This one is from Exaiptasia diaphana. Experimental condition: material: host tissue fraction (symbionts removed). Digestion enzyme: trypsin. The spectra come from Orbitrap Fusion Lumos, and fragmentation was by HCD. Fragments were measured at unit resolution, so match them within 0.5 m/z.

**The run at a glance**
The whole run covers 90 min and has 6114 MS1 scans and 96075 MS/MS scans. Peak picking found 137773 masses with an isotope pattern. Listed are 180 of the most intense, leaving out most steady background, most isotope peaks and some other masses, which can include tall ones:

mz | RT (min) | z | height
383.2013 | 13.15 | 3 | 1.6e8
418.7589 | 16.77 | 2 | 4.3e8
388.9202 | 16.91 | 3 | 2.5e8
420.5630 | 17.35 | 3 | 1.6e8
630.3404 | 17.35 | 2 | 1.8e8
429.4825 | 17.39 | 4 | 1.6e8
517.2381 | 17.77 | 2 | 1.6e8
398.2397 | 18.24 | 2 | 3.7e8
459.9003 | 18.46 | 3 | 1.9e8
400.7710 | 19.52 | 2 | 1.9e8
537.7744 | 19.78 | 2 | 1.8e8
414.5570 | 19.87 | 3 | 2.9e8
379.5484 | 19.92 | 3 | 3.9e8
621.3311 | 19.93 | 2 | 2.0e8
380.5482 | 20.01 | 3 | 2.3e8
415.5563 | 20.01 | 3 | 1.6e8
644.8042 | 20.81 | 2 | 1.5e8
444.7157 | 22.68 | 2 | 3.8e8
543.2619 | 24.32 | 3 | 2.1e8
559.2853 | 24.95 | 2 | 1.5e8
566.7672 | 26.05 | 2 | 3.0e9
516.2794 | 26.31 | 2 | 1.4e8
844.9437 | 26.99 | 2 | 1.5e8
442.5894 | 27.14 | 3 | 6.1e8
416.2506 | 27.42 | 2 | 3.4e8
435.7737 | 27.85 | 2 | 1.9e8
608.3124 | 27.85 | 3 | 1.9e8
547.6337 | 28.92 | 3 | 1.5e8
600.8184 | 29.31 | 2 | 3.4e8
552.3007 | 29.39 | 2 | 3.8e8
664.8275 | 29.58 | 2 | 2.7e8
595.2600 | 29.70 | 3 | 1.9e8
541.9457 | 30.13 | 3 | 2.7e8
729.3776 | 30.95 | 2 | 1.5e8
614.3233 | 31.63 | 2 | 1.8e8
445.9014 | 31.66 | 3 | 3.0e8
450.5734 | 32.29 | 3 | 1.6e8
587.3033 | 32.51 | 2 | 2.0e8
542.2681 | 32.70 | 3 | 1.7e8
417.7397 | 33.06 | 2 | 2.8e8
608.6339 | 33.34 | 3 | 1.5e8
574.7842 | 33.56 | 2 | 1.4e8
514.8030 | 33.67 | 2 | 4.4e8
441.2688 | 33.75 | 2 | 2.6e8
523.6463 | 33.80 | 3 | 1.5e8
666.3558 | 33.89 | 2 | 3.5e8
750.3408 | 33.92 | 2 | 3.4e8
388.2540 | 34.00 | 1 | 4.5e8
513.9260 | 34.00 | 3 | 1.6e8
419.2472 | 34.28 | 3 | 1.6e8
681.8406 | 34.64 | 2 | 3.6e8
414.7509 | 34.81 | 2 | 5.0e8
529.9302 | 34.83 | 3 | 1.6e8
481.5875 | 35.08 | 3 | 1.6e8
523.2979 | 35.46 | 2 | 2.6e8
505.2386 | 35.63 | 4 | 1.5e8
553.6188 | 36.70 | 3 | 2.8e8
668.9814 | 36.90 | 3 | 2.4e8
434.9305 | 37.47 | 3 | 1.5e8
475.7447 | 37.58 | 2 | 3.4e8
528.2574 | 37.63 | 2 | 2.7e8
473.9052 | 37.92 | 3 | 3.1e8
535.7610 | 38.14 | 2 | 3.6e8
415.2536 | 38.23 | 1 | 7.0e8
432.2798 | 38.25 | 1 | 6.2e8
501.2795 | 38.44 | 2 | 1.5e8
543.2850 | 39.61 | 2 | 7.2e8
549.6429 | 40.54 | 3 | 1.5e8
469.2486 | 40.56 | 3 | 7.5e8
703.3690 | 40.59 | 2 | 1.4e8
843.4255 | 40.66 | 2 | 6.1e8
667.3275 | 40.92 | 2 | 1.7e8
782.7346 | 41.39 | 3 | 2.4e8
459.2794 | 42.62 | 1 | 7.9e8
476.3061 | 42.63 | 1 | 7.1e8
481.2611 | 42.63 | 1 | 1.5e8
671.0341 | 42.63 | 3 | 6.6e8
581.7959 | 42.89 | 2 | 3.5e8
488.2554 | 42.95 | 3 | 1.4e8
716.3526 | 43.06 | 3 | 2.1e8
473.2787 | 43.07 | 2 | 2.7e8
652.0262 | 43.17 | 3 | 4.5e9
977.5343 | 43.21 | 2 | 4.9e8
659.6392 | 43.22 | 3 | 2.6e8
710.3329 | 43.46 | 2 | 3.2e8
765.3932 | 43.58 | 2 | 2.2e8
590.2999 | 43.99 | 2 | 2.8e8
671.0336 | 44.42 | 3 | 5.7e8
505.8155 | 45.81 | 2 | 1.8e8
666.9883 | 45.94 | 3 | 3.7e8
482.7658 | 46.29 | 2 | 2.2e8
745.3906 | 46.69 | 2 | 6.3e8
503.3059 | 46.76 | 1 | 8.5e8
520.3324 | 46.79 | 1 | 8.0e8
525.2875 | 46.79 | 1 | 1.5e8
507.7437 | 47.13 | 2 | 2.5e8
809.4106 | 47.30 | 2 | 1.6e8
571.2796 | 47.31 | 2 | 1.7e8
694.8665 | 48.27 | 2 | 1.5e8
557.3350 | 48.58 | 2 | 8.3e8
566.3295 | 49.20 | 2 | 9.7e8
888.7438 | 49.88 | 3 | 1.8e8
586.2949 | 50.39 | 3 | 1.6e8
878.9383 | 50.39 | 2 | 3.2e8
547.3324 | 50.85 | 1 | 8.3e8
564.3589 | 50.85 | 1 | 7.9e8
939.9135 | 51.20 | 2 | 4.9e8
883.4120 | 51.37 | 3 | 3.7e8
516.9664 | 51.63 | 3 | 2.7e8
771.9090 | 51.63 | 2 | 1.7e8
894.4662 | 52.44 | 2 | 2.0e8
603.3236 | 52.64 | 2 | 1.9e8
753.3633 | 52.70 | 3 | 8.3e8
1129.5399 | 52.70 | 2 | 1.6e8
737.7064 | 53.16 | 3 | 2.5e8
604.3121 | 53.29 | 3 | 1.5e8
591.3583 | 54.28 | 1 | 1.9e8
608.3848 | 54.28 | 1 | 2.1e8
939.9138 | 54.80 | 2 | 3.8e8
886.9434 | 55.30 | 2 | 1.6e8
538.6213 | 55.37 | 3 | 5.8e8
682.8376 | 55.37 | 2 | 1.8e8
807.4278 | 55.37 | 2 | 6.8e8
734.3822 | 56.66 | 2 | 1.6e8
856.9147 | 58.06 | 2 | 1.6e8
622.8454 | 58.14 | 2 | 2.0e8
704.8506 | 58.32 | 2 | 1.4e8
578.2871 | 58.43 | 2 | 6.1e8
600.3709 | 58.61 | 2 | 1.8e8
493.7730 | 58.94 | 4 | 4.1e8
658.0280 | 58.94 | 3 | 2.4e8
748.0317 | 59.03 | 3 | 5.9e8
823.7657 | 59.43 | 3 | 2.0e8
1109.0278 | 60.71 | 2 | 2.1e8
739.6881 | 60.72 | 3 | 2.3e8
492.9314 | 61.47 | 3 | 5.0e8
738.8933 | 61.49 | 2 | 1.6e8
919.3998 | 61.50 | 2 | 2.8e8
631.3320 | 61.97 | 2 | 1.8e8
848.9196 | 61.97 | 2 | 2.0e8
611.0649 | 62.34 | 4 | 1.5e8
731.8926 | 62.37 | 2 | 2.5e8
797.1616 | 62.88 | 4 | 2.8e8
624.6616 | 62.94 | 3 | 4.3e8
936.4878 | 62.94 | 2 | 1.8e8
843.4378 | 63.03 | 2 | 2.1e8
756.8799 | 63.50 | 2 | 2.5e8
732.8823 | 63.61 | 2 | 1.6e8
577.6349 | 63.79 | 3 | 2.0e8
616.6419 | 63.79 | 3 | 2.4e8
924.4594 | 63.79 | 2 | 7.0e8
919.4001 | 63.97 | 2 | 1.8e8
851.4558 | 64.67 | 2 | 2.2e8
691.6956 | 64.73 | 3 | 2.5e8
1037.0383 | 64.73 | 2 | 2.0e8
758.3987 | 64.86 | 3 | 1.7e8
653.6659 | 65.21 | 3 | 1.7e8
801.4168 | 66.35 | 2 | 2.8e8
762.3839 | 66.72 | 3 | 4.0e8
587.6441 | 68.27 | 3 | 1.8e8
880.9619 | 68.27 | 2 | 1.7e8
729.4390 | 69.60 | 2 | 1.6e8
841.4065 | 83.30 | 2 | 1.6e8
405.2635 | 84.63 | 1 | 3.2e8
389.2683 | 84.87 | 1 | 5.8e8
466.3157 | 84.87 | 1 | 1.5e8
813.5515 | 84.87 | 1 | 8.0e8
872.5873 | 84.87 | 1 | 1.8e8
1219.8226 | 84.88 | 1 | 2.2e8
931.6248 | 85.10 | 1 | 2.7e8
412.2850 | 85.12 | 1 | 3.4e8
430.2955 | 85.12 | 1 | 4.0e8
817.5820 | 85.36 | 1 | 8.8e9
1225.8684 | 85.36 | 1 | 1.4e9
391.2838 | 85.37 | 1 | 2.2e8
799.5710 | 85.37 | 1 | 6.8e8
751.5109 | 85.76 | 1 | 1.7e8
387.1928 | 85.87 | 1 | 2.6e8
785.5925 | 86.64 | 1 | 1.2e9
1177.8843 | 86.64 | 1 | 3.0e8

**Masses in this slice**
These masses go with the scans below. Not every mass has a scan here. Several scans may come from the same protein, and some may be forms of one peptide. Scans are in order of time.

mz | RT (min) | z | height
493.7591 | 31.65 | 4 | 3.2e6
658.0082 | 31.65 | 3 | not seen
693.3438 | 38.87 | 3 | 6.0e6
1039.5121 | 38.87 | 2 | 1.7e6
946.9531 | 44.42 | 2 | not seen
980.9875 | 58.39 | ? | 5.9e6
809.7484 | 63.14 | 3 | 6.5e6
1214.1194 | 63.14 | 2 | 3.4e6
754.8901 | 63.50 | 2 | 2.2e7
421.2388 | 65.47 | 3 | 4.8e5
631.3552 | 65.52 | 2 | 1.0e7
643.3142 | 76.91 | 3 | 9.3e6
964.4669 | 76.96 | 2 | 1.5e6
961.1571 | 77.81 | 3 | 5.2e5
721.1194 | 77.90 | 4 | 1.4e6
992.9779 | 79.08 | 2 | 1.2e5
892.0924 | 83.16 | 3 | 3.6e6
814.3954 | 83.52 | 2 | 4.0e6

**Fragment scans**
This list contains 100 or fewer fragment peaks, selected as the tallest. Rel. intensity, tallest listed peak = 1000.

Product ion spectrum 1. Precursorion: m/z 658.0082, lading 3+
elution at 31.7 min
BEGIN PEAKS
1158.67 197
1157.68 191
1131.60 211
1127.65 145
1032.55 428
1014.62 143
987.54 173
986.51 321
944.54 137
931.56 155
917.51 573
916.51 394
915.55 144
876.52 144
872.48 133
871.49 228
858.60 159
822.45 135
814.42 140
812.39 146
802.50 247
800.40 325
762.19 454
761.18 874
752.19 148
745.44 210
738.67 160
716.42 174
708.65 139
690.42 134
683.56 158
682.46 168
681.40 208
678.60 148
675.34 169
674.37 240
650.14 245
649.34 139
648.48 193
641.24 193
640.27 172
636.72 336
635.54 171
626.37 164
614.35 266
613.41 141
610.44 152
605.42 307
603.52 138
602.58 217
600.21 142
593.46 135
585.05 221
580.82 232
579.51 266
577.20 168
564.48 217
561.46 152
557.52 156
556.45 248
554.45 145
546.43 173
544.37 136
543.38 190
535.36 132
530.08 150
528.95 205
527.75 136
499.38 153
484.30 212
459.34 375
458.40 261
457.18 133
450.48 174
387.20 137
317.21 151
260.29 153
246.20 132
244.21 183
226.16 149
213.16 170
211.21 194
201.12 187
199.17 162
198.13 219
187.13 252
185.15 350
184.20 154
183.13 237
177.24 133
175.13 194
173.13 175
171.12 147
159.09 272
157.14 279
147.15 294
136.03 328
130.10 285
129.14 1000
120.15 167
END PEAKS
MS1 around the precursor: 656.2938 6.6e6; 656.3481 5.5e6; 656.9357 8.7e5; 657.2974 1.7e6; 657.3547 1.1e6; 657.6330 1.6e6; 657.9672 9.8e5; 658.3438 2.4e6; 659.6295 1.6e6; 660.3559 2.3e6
Interpretation: AVRGDDGEADKLAGPM[+15.9949]LLK
Confidence: very strong, 99%
Not ruled out: none in contention
Assignments:
129.14 y1-18
147.15 y1
171.12 b2
260.29 y2
499.38 b5
605.42 b12-18^2
614.35 b6 or b12^2
650.14 b13^2
674.37 y6
678.60 b14^2
745.44 y7
800.40 b8 or b16^2
858.60 y8
871.49 b9
872.48 b9 iso1
986.51 b10 or y9

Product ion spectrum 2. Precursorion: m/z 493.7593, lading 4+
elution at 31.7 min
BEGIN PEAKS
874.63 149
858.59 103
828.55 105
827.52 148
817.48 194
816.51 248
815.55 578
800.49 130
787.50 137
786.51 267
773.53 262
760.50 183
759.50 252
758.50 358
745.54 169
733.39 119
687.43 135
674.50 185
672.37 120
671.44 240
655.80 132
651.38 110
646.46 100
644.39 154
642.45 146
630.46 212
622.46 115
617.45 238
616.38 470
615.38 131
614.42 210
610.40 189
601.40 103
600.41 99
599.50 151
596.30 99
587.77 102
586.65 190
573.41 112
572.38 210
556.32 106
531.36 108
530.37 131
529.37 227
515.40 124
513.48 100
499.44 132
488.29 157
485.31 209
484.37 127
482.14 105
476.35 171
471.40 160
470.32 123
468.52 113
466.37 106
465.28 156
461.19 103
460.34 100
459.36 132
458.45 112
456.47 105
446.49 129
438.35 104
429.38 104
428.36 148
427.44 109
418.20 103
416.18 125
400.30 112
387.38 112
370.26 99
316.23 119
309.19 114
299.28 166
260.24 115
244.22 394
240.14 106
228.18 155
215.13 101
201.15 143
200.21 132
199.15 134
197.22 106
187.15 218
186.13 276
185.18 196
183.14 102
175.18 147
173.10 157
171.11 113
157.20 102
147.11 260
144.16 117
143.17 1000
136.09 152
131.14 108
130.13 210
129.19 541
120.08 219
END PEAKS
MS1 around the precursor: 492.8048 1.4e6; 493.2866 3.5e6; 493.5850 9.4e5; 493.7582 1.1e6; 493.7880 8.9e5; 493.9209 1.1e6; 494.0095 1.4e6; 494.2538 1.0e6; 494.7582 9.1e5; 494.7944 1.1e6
The same neutral mass as scan 1, in a different charge state and at about the same time. The peaks in common include scan 1's b2, b5, y1, y2, y6, y7 and y8.
Interpretation: AVRGDDGEADKLAGPM[+15.9949]LLK
Confidence: very strong, 99%
Not ruled out: none in contention
Assignments:
129.19 y1-18
143.17 a2
147.11 y1
171.11 b2
260.24 y2
499.44 b5
614.42 b6 or b12^2
671.44 b7
672.37 b7 iso1
674.50 y6
745.54 y7
800.49 b8 or b16^2
858.59 y8

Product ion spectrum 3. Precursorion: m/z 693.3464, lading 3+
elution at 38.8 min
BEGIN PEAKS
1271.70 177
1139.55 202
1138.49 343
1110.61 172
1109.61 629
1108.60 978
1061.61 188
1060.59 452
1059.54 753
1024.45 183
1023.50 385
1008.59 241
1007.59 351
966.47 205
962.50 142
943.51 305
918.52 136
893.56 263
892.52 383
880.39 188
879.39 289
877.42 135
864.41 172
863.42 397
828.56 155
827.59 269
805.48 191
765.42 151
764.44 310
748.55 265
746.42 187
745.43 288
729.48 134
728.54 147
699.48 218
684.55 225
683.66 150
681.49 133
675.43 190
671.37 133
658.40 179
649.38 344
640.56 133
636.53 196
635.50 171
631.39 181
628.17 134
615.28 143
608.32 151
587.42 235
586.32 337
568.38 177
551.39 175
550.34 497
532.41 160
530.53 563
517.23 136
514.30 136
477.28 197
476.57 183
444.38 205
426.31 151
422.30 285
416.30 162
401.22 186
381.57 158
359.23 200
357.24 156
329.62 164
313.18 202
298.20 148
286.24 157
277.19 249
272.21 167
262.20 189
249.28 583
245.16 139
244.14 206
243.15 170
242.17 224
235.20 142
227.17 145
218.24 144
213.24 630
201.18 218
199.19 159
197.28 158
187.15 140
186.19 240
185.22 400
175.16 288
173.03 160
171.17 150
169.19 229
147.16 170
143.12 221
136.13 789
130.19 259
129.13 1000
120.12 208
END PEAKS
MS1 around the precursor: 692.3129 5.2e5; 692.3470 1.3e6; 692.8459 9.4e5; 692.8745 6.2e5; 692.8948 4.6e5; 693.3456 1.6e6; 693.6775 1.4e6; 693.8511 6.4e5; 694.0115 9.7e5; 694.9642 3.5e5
Interpretation: GKVTTVIAGLDGSDDVQC[+57.0215]SR
Confidence: very strong, 99%
Not ruled out: none in contention
Assignments:
143.12 b3^2
169.19 b2-17
175.16 y1
262.20 y2
422.30 y3
550.34 y4
551.39 y4 iso1
568.38 b6-18
586.32 b6
631.39 y5-18
649.38 y5
681.49 b7-18 or y13-18^2
699.48 b7
764.44 y6
765.42 y6 iso1
827.59 b9
828.56 b9 iso1
879.39 y7
880.39 y7 iso1
943.51 b19-18^2
966.47 y8
1023.50 y9
1024.45 y9 iso1
1138.49 y10
1139.55 y10 iso1

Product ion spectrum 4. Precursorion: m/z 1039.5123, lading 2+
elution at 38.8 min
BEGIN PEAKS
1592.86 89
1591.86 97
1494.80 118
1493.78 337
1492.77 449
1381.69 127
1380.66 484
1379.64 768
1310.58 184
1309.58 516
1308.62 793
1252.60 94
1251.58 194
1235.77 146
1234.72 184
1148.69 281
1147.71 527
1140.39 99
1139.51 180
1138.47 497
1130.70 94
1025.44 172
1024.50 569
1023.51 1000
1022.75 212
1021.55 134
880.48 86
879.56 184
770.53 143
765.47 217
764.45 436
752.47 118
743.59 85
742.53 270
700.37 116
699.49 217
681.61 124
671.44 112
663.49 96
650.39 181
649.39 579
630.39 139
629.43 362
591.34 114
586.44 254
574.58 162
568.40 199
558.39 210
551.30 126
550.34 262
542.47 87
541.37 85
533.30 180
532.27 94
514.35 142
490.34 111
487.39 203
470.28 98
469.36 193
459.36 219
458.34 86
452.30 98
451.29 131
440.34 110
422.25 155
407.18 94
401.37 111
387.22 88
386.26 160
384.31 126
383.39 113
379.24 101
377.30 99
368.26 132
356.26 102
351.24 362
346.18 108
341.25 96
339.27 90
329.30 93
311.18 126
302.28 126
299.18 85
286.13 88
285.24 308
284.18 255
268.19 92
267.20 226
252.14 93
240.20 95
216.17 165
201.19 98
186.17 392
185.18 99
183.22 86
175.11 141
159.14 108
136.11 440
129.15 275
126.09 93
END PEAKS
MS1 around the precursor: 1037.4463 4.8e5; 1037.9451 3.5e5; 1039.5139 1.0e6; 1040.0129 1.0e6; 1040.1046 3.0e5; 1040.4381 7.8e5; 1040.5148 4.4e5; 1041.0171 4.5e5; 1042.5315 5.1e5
The same neutral mass as scan 3, in a different charge state and at about the same time. Recurring here: scan 3's y1, y3, y4, y5, y6, y7, y9 and y10.
Interpretation: GKVTTVIAGLDGSDDVQC[+57.0215]SR
Confidence: very strong, 99%
Not ruled out: none in contention
Assignments:
175.11 y1
186.17 b2
267.20 b3-18
285.24 b3
368.26 b4-18
386.26 b4
422.25 y3
459.36 a5
469.36 b5-18
487.39 b5
532.27 y4-18
533.30 y4-17
550.34 y4
551.30 y4 iso1
558.39 a6
568.40 b6-18
586.44 b6
649.39 y5
650.39 y5 iso1
671.44 a7
699.49 b7
700.37 b7 iso1
742.53 a8
752.47 b8-18
764.45 y6
765.47 y6 iso1
770.53 b8
879.56 y7
880.48 y7 iso1
1023.51 y9
1024.50 y9 iso1
1138.47 y10
1139.51 y10 iso1
1251.58 y11
1252.60 y11 iso1
1308.62 y12
1309.58 y12 iso1
1379.64 y13
1380.66 y13 iso1
1492.77 y14
1493.78 y14 iso1
1591.86 y15
1592.86 y15 iso1

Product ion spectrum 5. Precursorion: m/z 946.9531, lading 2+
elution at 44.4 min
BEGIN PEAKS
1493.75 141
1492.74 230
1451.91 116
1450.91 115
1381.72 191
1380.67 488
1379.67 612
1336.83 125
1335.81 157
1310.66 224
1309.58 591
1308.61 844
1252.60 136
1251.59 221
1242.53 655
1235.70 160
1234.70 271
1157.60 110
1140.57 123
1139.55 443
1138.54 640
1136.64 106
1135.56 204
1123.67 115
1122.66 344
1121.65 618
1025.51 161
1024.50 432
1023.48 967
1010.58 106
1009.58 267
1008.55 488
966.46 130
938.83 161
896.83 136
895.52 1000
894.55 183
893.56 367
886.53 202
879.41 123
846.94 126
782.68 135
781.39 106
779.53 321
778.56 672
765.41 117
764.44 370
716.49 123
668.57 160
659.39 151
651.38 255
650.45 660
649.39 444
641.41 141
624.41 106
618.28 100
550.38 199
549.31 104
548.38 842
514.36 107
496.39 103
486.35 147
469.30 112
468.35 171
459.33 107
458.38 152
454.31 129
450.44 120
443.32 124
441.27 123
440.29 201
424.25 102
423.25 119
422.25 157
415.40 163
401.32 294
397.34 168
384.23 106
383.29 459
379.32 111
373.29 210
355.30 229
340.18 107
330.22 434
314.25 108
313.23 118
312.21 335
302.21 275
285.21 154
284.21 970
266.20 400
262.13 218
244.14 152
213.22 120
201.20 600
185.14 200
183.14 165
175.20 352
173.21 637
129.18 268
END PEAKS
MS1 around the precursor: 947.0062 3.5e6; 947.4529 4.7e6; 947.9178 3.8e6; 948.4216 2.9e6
Against scan 4, this peptide measures about 185.12 Da lighter. Recurring here: scan 4's y6, y7, y9, y10, y11, y12, y13 and y14. Shifted by that mass: that scan's b4 to 201.20 (b2 here), b5 to 302.21 (b3 here), b6 to 401.32 (b4 here), b7 to 514.36 (b5 here).
Interpretation: VTTVIAGLDGSDDVQC[+57.0215]SR
Confidence: very strong, 99%
Not ruled out: none in contention
Assignments:
173.21 a2
175.20 y1
183.14 b2-18
201.20 b2
262.13 y2
284.21 b3-18
302.21 b3
373.29 a4
383.29 b4-18
384.23 b4-18 iso1
401.32 b4
422.25 y3
486.35 a5
496.39 b5-18
514.36 b5
550.38 y4
624.41 b7-18
649.39 y5
764.44 y6
765.41 y6 iso1
846.94 y16^2
879.41 y7
966.46 y8
1023.48 y9
1024.50 y9 iso1
1138.54 y10
1139.55 y10 iso1
1251.59 y11
1252.60 y11 iso1
1308.61 y12
1309.58 y12 iso1
1379.67 y13
1380.67 y13 iso1
1492.74 y14
1493.75 y14 iso1

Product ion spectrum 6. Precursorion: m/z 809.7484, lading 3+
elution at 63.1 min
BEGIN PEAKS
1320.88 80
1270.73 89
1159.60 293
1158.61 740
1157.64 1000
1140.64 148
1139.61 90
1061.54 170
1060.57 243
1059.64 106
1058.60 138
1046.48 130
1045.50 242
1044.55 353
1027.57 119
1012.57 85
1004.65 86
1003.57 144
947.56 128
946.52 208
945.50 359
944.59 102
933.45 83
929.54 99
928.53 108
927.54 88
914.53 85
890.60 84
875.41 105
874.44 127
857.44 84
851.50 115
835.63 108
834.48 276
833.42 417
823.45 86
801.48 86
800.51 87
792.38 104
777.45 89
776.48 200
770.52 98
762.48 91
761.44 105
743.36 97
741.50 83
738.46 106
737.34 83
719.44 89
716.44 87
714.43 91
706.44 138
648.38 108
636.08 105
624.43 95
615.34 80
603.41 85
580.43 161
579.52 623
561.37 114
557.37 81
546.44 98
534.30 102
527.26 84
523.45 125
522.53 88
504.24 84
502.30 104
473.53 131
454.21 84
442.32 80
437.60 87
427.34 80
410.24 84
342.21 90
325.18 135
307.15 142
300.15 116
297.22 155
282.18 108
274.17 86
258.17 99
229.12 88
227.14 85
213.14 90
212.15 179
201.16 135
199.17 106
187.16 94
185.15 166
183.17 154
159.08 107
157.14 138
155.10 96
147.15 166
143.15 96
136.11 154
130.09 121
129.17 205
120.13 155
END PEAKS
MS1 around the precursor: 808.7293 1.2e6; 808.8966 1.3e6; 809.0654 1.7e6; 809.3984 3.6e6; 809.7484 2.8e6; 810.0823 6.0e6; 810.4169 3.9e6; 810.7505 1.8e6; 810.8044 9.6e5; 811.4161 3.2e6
Interpretation: AIEQGPYDAVILPGGLGGANNLC[+57.0215]K
Confidence: very strong, 99%
Not ruled out: none in contention
Assignments:
129.17 y1-18
136.11 imm(Y)
147.15 y1
157.14 a2
185.15 b2
307.15 y2
442.32 b4
534.30 y4
579.52 y12^2
636.08 y13^2 or b12^2
648.38 y5
719.44 y6
741.50 b15^2 or b7-18
776.48 y7
833.42 y8
834.48 y8 iso1
857.44 b8-17
874.44 b8
890.60 b19^2
928.53 y9-18 or b9-17
945.50 b9
946.52 y9
1003.57 y10
1044.55 b10
1045.50 b10 iso1
1060.57 y11
1061.54 y11 iso1
1139.61 b11-18
1140.64 b11-17 or y12-17
1157.64 y12 or b11
1270.73 y13 or b12

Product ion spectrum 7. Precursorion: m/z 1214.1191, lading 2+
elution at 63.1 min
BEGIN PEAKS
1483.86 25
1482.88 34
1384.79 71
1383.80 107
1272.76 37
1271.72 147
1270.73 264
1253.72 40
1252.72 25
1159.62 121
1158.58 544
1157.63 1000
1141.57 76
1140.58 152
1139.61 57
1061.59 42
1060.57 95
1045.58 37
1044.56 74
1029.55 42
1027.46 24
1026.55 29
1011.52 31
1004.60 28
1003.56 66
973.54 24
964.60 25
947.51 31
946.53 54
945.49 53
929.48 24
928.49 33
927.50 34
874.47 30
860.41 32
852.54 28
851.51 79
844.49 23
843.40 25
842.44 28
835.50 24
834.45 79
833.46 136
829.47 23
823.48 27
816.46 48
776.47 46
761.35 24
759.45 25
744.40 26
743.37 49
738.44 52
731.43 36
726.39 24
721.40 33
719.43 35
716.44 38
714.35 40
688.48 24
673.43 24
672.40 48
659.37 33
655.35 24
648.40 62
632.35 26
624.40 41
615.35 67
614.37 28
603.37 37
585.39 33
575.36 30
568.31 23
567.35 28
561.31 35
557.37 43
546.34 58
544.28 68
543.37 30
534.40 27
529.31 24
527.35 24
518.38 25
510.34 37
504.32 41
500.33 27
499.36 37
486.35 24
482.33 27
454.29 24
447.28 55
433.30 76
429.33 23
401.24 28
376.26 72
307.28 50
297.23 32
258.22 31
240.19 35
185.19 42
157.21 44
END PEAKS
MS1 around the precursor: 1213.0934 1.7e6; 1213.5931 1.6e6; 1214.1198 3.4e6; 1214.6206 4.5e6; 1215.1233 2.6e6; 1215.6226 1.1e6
The same neutral mass as scan 6, in a different charge state and at about the same time. The peaks in common include scan 6's y4, y5, y6, y7, y8, y9, y10 and y11.
Interpretation: AIEQGPYDAVILPGGLGGANNLC[+57.0215]K
Confidence: very strong, 99%
Not ruled out: none in contention
Assignments:
157.21 a2
185.19 b2
307.28 y2
482.33 b5-17
499.36 b5
534.40 y4
648.40 y5
719.43 y6
731.43 a7
776.47 y7
816.46 y8-17
833.46 y8
834.45 y8 iso1
874.47 b8
927.50 b9-18
945.49 b9
946.53 y9
947.51 y9 iso1
1003.56 y10
1004.60 y10 iso1
1026.55 b10-18
1044.56 b10
1045.58 b10 iso1
1060.57 y11
1061.59 y11 iso1
1140.58 b11-17
1141.57 b11-17 iso1
1157.63 y12 or b11
1270.73 y13 or b12
1383.80 y14
1384.79 y14 iso1
1482.88 y15
1483.86 y15 iso1

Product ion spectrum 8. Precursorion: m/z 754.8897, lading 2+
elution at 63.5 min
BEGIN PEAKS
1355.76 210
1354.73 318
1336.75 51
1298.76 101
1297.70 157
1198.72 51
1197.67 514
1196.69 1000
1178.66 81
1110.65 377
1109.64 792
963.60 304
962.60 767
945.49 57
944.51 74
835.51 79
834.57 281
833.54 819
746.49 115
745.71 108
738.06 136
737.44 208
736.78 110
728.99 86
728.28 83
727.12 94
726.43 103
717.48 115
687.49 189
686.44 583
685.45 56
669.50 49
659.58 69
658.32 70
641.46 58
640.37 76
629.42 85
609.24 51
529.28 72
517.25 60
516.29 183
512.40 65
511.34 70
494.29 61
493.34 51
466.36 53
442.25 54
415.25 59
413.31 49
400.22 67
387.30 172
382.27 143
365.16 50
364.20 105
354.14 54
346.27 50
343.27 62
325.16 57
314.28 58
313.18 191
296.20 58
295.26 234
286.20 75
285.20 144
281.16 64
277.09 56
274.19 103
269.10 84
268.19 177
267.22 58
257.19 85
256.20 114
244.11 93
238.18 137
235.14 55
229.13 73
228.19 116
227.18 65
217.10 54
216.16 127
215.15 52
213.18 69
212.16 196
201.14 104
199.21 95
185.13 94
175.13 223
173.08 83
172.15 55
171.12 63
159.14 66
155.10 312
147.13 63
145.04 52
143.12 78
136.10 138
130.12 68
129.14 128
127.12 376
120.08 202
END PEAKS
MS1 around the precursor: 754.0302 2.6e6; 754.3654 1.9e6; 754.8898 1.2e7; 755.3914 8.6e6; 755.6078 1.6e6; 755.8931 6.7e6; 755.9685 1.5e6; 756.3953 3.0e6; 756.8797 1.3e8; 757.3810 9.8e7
Interpretation: GPGTSFEFGIELVR
Confidence: very strong, 99%
Not ruled out: none in contention
Assignments:
120.08 imm(F)
127.12 a2
155.10 b2
175.13 y1
212.16 b3
256.20 y2-18
274.19 y2
285.20 a4
295.26 b4-18
313.18 b4
382.27 b5-18
387.30 y3
400.22 b5
516.29 y4
517.25 y4 iso1
529.28 b6-18
629.42 y5
658.32 b7-18
686.44 y6
687.49 y6 iso1
726.43 y13^2
833.54 y7
834.57 y7 iso1
944.51 y8-18
962.60 y8
963.60 y8 iso1
1109.64 y9
1110.65 y9 iso1
1178.66 y10-18
1196.69 y10
1197.67 y10 iso1
1297.70 y11
1298.76 y11 iso1
1336.75 y12-18
1354.73 y12
1355.76 y12 iso1

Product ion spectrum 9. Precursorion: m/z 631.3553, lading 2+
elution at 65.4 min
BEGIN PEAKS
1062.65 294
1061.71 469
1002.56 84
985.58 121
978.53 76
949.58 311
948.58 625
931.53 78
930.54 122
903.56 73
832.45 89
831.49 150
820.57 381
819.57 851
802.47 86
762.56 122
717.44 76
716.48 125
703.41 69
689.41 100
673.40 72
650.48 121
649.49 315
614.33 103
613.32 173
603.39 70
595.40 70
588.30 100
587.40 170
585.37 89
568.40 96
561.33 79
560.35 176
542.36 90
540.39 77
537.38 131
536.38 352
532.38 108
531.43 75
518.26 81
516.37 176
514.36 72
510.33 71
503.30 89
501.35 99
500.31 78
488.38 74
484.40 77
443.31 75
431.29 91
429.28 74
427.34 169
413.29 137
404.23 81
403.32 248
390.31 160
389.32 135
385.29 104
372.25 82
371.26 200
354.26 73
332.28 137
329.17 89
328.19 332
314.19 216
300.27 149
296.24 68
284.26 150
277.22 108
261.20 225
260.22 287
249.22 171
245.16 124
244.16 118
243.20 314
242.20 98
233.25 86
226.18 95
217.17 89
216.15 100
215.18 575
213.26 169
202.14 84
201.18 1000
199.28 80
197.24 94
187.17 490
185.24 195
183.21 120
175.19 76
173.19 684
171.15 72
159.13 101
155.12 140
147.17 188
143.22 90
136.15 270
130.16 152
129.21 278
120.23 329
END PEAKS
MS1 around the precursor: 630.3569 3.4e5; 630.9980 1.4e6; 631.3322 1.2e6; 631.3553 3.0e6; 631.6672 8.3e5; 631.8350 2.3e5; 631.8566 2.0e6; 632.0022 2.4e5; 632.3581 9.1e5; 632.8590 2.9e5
Interpretation: AELEGLIFELK
Confidence: very strong, 99%
Not ruled out: none in contention
Assignments:
120.23 imm(F)
129.21 y1-18
147.17 y1
173.19 a2
183.21 b2-18
201.18 b2
242.20 y2-18
243.20 y2-17
260.22 y2
296.24 b3-18
314.19 b3
371.26 y3-18
389.32 y3
443.31 b4
500.31 b5
531.43 y9^2
536.38 y4
537.38 y4 iso1
595.40 b6-18
613.32 b6
649.49 y5
650.48 y5 iso1
762.56 y6
819.57 y7
820.57 y7 iso1
930.54 y8-18
948.58 y8
949.58 y8 iso1
1002.56 b9
1061.71 y9
1062.65 y9 iso1

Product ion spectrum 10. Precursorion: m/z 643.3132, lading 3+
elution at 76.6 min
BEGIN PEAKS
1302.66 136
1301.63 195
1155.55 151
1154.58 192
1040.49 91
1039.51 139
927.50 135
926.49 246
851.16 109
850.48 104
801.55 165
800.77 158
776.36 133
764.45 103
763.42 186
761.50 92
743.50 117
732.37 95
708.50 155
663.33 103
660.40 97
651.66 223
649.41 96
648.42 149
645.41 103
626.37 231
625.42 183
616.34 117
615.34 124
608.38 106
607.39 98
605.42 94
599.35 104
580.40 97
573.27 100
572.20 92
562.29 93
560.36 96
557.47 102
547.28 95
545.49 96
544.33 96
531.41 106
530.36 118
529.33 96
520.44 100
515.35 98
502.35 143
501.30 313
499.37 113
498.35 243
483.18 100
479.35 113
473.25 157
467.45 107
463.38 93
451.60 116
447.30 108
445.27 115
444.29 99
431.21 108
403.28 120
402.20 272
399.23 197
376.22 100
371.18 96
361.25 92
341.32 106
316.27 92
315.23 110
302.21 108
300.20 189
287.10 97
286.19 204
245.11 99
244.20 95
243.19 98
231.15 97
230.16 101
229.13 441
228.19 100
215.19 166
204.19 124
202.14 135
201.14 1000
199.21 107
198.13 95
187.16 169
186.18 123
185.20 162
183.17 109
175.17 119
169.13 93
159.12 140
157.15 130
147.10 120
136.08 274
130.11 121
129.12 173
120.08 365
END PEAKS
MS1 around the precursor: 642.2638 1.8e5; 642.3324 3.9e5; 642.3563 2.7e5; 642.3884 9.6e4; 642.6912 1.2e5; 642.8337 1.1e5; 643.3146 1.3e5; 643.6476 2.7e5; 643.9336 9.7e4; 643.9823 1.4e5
Interpretation: DLVDAIFDLYDSNKDGK
Confidence: very strong, 99%
Not ruled out: none in contention
Assignments:
120.08 imm(F)
129.12 y1-18
136.08 imm(Y)
147.10 y1
187.16 y2-17
201.14 a2
204.19 y2
229.13 b2
300.20 a3
302.21 y3-17
445.27 b8^2
447.30 y4
501.30 b9^2
520.44 y9^2
544.33 y5-17
648.42 y6
743.50 y13^2
763.42 y7
764.45 y7 iso1
850.48 y15^2
926.49 y8
927.50 y8 iso1
1039.51 y9
1040.49 y9 iso1
1154.58 y10
1155.55 y10 iso1
1301.63 y11
1302.66 y11 iso1

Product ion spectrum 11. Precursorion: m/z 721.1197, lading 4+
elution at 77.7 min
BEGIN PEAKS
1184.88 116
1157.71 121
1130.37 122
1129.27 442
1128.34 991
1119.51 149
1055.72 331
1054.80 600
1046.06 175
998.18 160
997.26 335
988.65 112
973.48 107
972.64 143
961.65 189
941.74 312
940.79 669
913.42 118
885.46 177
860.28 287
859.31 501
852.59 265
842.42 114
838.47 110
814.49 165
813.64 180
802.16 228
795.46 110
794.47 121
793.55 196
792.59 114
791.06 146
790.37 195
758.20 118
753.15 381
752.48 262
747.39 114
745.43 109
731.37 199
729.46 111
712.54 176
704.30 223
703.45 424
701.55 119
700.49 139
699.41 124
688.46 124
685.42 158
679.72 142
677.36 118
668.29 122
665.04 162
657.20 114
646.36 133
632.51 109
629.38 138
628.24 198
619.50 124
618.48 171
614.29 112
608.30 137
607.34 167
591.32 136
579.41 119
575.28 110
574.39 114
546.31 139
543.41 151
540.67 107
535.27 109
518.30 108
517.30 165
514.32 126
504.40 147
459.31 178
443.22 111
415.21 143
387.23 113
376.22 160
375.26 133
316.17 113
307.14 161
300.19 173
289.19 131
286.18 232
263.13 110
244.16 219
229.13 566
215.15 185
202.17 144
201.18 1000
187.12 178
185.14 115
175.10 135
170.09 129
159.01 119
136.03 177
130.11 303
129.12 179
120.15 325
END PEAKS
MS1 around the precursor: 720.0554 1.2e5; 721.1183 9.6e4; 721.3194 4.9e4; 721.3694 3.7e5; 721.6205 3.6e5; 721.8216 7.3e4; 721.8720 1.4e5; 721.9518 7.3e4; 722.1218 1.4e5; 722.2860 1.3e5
Against scan 10, the neutral mass is about 953.53 Da heavier. Recurring here: scan 10's b2. Moved by the same mass, divided by the ion's charge: scan 10's y2 to 1157.71 (y10 here), y9^2 to 997.26 (y17^2 here).
Interpretation: DLVDAIFDLYDSNKDGKIQLNELSR
Confidence: very strong, 99%
Not ruled out: none in contention
Assignments:
120.15 imm(F)
136.03 imm(Y)
175.10 y1
201.18 a2
229.13 b2
300.19 a3
375.26 y3
443.22 b4
504.40 y4
514.32 b5
618.48 y5
703.45 y18^3
731.37 y6
758.20 y13^2
842.42 y7-17
859.31 y7 or y15^2
940.79 y16^2
972.64 y8
973.48 y8 iso1
997.26 y17^2
1054.80 y18^2
1128.34 y19^2
1157.71 y10
1184.88 y20^2

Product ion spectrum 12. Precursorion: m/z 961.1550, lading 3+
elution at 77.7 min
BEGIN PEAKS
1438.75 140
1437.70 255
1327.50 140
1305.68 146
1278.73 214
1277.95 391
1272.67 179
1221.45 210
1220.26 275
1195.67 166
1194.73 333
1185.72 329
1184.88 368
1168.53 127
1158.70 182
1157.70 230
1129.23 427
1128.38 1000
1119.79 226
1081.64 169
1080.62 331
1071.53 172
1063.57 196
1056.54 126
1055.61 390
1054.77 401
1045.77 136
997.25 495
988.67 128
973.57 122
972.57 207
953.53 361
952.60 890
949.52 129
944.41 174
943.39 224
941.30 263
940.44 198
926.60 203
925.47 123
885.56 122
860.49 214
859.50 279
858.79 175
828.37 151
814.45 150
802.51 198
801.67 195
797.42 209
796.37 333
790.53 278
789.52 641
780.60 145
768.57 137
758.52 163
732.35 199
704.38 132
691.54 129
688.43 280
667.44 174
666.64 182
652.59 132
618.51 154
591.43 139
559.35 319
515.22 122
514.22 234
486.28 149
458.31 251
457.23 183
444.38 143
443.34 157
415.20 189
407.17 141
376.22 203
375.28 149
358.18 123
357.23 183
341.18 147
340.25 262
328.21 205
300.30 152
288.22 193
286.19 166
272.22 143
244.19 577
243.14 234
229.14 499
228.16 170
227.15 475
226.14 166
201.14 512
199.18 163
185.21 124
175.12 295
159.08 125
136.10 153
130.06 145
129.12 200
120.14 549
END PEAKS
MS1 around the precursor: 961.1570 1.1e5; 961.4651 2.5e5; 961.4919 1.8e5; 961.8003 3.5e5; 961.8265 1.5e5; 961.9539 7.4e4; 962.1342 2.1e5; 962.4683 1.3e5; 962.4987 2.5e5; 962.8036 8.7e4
Same neutral mass as scan 11, at another charge and at about the same time. Recurring here: that scan's y5, y8, y10, y16^2, y17^2, y18^2, y19^2 and y20^2.
Interpretation: DLVDAIFDLYDSNKDGKIQLNELSR
Confidence: very strong, 99%
Not ruled out: none in contention
Assignments:
120.14 imm(F)
136.10 imm(Y)
175.12 y1
201.14 a2
229.14 b2
300.30 a3
328.21 b3
375.28 y3
443.34 b4
486.28 y4-18 or a5
514.22 b5
618.51 y5
796.37 b14-18^2
801.67 y14^2
859.50 y7
940.44 y16^2
972.57 y8
973.57 y8 iso1
997.25 y17^2
1054.77 y18^2
1128.38 y19^2
1157.70 y10
1158.70 y10 iso1
1184.88 y20^2
1220.26 y21^2
1272.67 y11
1277.95 y22^2
1327.50 y23^2

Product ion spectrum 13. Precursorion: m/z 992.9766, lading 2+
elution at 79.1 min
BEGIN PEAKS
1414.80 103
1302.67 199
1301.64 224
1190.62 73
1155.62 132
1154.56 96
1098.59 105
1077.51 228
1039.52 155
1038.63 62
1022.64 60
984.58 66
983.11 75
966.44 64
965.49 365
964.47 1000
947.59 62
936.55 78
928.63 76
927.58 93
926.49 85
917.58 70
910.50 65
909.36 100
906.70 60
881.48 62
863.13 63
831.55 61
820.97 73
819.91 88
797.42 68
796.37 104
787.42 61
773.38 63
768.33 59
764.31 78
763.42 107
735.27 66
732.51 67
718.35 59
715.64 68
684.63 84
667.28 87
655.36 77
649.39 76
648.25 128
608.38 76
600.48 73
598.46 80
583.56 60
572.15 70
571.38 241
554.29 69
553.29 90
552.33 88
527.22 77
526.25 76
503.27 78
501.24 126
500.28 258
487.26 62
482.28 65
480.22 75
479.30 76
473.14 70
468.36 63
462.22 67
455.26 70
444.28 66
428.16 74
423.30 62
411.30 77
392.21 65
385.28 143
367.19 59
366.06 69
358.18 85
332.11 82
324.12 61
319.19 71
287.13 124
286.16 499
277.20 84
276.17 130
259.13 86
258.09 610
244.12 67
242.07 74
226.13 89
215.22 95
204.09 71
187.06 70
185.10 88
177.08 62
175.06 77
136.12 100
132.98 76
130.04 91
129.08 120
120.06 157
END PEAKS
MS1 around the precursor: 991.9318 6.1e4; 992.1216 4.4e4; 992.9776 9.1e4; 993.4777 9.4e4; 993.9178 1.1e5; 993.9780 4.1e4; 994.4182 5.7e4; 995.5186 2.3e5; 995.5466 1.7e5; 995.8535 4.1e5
Interpretation: D[+57.0215]LVDAIFDLYDSNKDGK
Confidence: weak, 40%
Not ruled out: [+57.0215]-DLVDAIFDLYDSNKDGK - very weak, 35%
Same sequence; the site is what is uncertain.
Assignments, taking the likeliest candidate:
120.06 imm(F)
129.08 y1-18
136.12 imm(Y)
187.06 y2-17
204.09 y2
258.09 a2
286.16 b2
319.19 y3
385.28 b3
482.28 b4-18
500.28 b4
553.29 b5-18
571.38 b5
648.25 y6
763.42 y7
831.55 b7
909.36 y8-17
910.50 y8-17 iso1
926.49 y8
1039.52 y9
1154.56 y10
1301.64 y11
1302.67 y11 iso1
1414.80 y12

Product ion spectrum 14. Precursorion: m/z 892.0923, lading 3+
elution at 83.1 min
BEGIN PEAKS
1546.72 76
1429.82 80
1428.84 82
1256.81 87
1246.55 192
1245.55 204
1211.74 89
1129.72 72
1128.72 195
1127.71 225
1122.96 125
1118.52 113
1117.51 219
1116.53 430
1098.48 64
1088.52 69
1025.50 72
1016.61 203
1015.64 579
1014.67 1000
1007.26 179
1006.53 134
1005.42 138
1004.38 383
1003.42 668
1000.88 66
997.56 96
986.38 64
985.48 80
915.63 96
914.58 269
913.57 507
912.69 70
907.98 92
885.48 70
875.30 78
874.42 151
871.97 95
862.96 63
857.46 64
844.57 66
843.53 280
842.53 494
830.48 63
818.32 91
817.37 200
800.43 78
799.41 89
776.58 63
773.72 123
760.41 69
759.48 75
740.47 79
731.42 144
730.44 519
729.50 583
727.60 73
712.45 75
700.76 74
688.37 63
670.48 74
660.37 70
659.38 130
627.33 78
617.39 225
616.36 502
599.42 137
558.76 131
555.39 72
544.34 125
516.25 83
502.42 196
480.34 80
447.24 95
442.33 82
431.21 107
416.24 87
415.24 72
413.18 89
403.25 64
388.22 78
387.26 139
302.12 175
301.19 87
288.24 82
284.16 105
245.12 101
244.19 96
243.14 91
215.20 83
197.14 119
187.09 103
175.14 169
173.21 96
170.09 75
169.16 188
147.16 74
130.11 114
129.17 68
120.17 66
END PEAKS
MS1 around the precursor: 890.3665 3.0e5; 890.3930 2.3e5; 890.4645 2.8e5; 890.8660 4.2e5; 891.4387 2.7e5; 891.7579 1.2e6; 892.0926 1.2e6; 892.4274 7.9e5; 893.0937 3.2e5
Interpretation: HYDQDASGEIEGDEITALLNDVLR picked at isotope +1
Confidence: very strong, 99%
Not ruled out: none in contention
Assignments:
175.14 y1
288.24 y2
301.19 b2
387.26 y3
416.24 b3
502.42 y4 or b9^2
516.25 a4
544.34 b4
558.76 b10^2
599.42 y5-17
616.36 y5
617.39 y5 iso1
659.38 b5
660.37 b5 iso1
729.50 y6
773.72 b14^2
799.41 b7-18
817.37 b7
818.32 b7 iso1
830.48 b15^2
842.53 y7
843.53 y7 iso1
871.97 b16-18^2
874.42 b8
875.30 b8 iso1
913.57 y8
914.58 y8 iso1
985.48 b9-18
1003.42 b9
1004.38 b9 iso1
1014.67 y9
1015.64 y9 iso1
1088.52 a10
1098.48 b10-18
1116.53 b10
1117.51 b10 iso1
1127.71 y10
1128.72 y10 iso1
1245.55 b11
1246.55 b11 iso1
1256.81 y11
1428.84 y13
1429.82 y13 iso1
1546.72 b14

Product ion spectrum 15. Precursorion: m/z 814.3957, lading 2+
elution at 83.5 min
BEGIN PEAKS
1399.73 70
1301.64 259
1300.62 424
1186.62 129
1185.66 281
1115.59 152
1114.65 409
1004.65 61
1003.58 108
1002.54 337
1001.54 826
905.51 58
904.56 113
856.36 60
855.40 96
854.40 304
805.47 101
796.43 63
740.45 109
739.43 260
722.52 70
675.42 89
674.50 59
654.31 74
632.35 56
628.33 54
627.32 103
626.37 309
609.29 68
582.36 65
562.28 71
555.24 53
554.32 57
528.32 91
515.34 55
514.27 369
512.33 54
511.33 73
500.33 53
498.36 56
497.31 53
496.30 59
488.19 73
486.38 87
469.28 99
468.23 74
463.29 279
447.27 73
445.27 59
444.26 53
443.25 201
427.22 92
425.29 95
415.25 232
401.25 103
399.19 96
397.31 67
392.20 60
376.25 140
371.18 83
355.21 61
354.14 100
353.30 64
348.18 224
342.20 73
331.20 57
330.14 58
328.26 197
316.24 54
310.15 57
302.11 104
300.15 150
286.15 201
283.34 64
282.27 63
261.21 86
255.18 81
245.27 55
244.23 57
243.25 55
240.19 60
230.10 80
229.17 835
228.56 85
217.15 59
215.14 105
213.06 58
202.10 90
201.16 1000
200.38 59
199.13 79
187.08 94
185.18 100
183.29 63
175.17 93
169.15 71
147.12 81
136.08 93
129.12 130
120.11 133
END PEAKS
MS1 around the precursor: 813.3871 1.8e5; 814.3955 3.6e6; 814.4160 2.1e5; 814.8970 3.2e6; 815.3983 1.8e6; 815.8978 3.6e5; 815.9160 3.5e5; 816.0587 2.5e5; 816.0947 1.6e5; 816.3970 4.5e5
Compared with scan 10, the neutral mass is about 300.14 Da lighter. Recurring here: that scan's b2 and y1. Moved by the same mass: scan 10's y6 to 348.18 (y3 here), y7 to 463.29 (y4 here), y8 to 626.37 (y5 here), y9 to 739.43 (y6 here), y10 to 854.40 (y7 here).
Interpretation: DLVDAIFDLYDSNK
Confidence: very strong, 99%
Not ruled out: none in contention
Assignments:
120.11 imm(F)
129.12 y1-18
136.08 imm(Y)
147.12 y1
201.16 a2
229.17 b2
243.25 y2-18
244.23 y2-17
261.21 y2
300.15 a3
310.15 b3-18
328.26 b3
330.14 y3-18
348.18 y3
415.25 a4
425.29 b4-18
443.25 b4
444.26 b4 iso1
445.27 y4-18
463.29 y4
486.38 a5
496.30 b5-18
514.27 b5
515.34 b5 iso1
626.37 y5
739.43 y6
740.45 y6 iso1
805.47 precursor-18^2
854.40 y7
855.40 y7 iso1
1001.54 y8
1114.65 y9
1115.59 y9 iso1
1185.66 y10
1186.62 y10 iso1
1300.62 y11
1301.64 y11 iso1
1399.73 y12

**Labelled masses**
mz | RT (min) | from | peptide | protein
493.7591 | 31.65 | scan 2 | AVRGDDGEADKLAGPM[+15.9949]LLK | DJ-1/PfpI domain-containing protein (A0A913WWW5)
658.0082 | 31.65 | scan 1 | AVRGDDGEADKLAGPM[+15.9949]LLK | DJ-1/PfpI domain-containing protein (A0A913WWW5)
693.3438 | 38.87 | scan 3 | GKVTTVIAGLDGSDDVQC[+57.0215]SR | DJ-1/PfpI domain-containing protein (A0A913WWW5)
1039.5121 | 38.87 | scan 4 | GKVTTVIAGLDGSDDVQC[+57.0215]SR | DJ-1/PfpI domain-containing protein (A0A913WWW5)
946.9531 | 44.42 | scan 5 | VTTVIAGLDGSDDVQC[+57.0215]SR | DJ-1/PfpI domain-containing protein (A0A913WWW5)
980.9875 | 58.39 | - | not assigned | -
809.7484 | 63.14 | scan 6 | AIEQGPYDAVILPGGLGGANNLC[+57.0215]K | DJ-1/PfpI domain-containing protein (A0A913WWW5)
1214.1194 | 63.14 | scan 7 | AIEQGPYDAVILPGGLGGANNLC[+57.0215]K | DJ-1/PfpI domain-containing protein (A0A913WWW5)
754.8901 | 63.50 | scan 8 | GPGTSFEFGIELVR | DJ-1/PfpI domain-containing protein (A0A913WWW5)
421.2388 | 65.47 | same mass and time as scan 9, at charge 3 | AELEGLIFELK | EF-hand domain-containing protein (A0A913XKH1)
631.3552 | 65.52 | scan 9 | AELEGLIFELK | EF-hand domain-containing protein (A0A913XKH1)
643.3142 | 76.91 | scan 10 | DLVDAIFDLYDSNKDGK | EF-hand domain-containing protein (A0A913XKH1)
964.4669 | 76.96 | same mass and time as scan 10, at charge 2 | DLVDAIFDLYDSNKDGK | EF-hand domain-containing protein (A0A913XKH1)
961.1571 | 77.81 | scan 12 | DLVDAIFDLYDSNKDGKIQLNELSR | EF-hand domain-containing protein (A0A913XKH1)
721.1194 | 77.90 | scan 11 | DLVDAIFDLYDSNKDGKIQLNELSR | EF-hand domain-containing protein (A0A913XKH1)
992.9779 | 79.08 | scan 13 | D[+57.0215]LVDAIFDLYDSNKDGK (only a guess) | EF-hand domain-containing protein (A0A913XKH1), if the peptide is right
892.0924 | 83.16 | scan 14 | HYDQDASGEIEGDEITALLNDVLR picked at isotope +1 | EF-hand domain-containing protein (A0A913XKH1)
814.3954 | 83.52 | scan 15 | DLVDAIFDLYDSNK | EF-hand domain-containing protein (A0A913XKH1)

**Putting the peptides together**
- Scans 1, 2, 3, 4, 5, 6, 7 and 8: 5 peptides of DJ-1/PfpI domain-containing protein (A0A913WWW5). These scans cover residues 31-50, 63-86 and 156-188 of its 188 residues.
- Scans 9, 10, 11, 12, 14 and 15: 5 peptides of EF-hand domain-containing protein (A0A913XKH1). These scans cover residues 120-130, 146-170 and 199-222 of its 265 residues. Scan 13 may belong here too.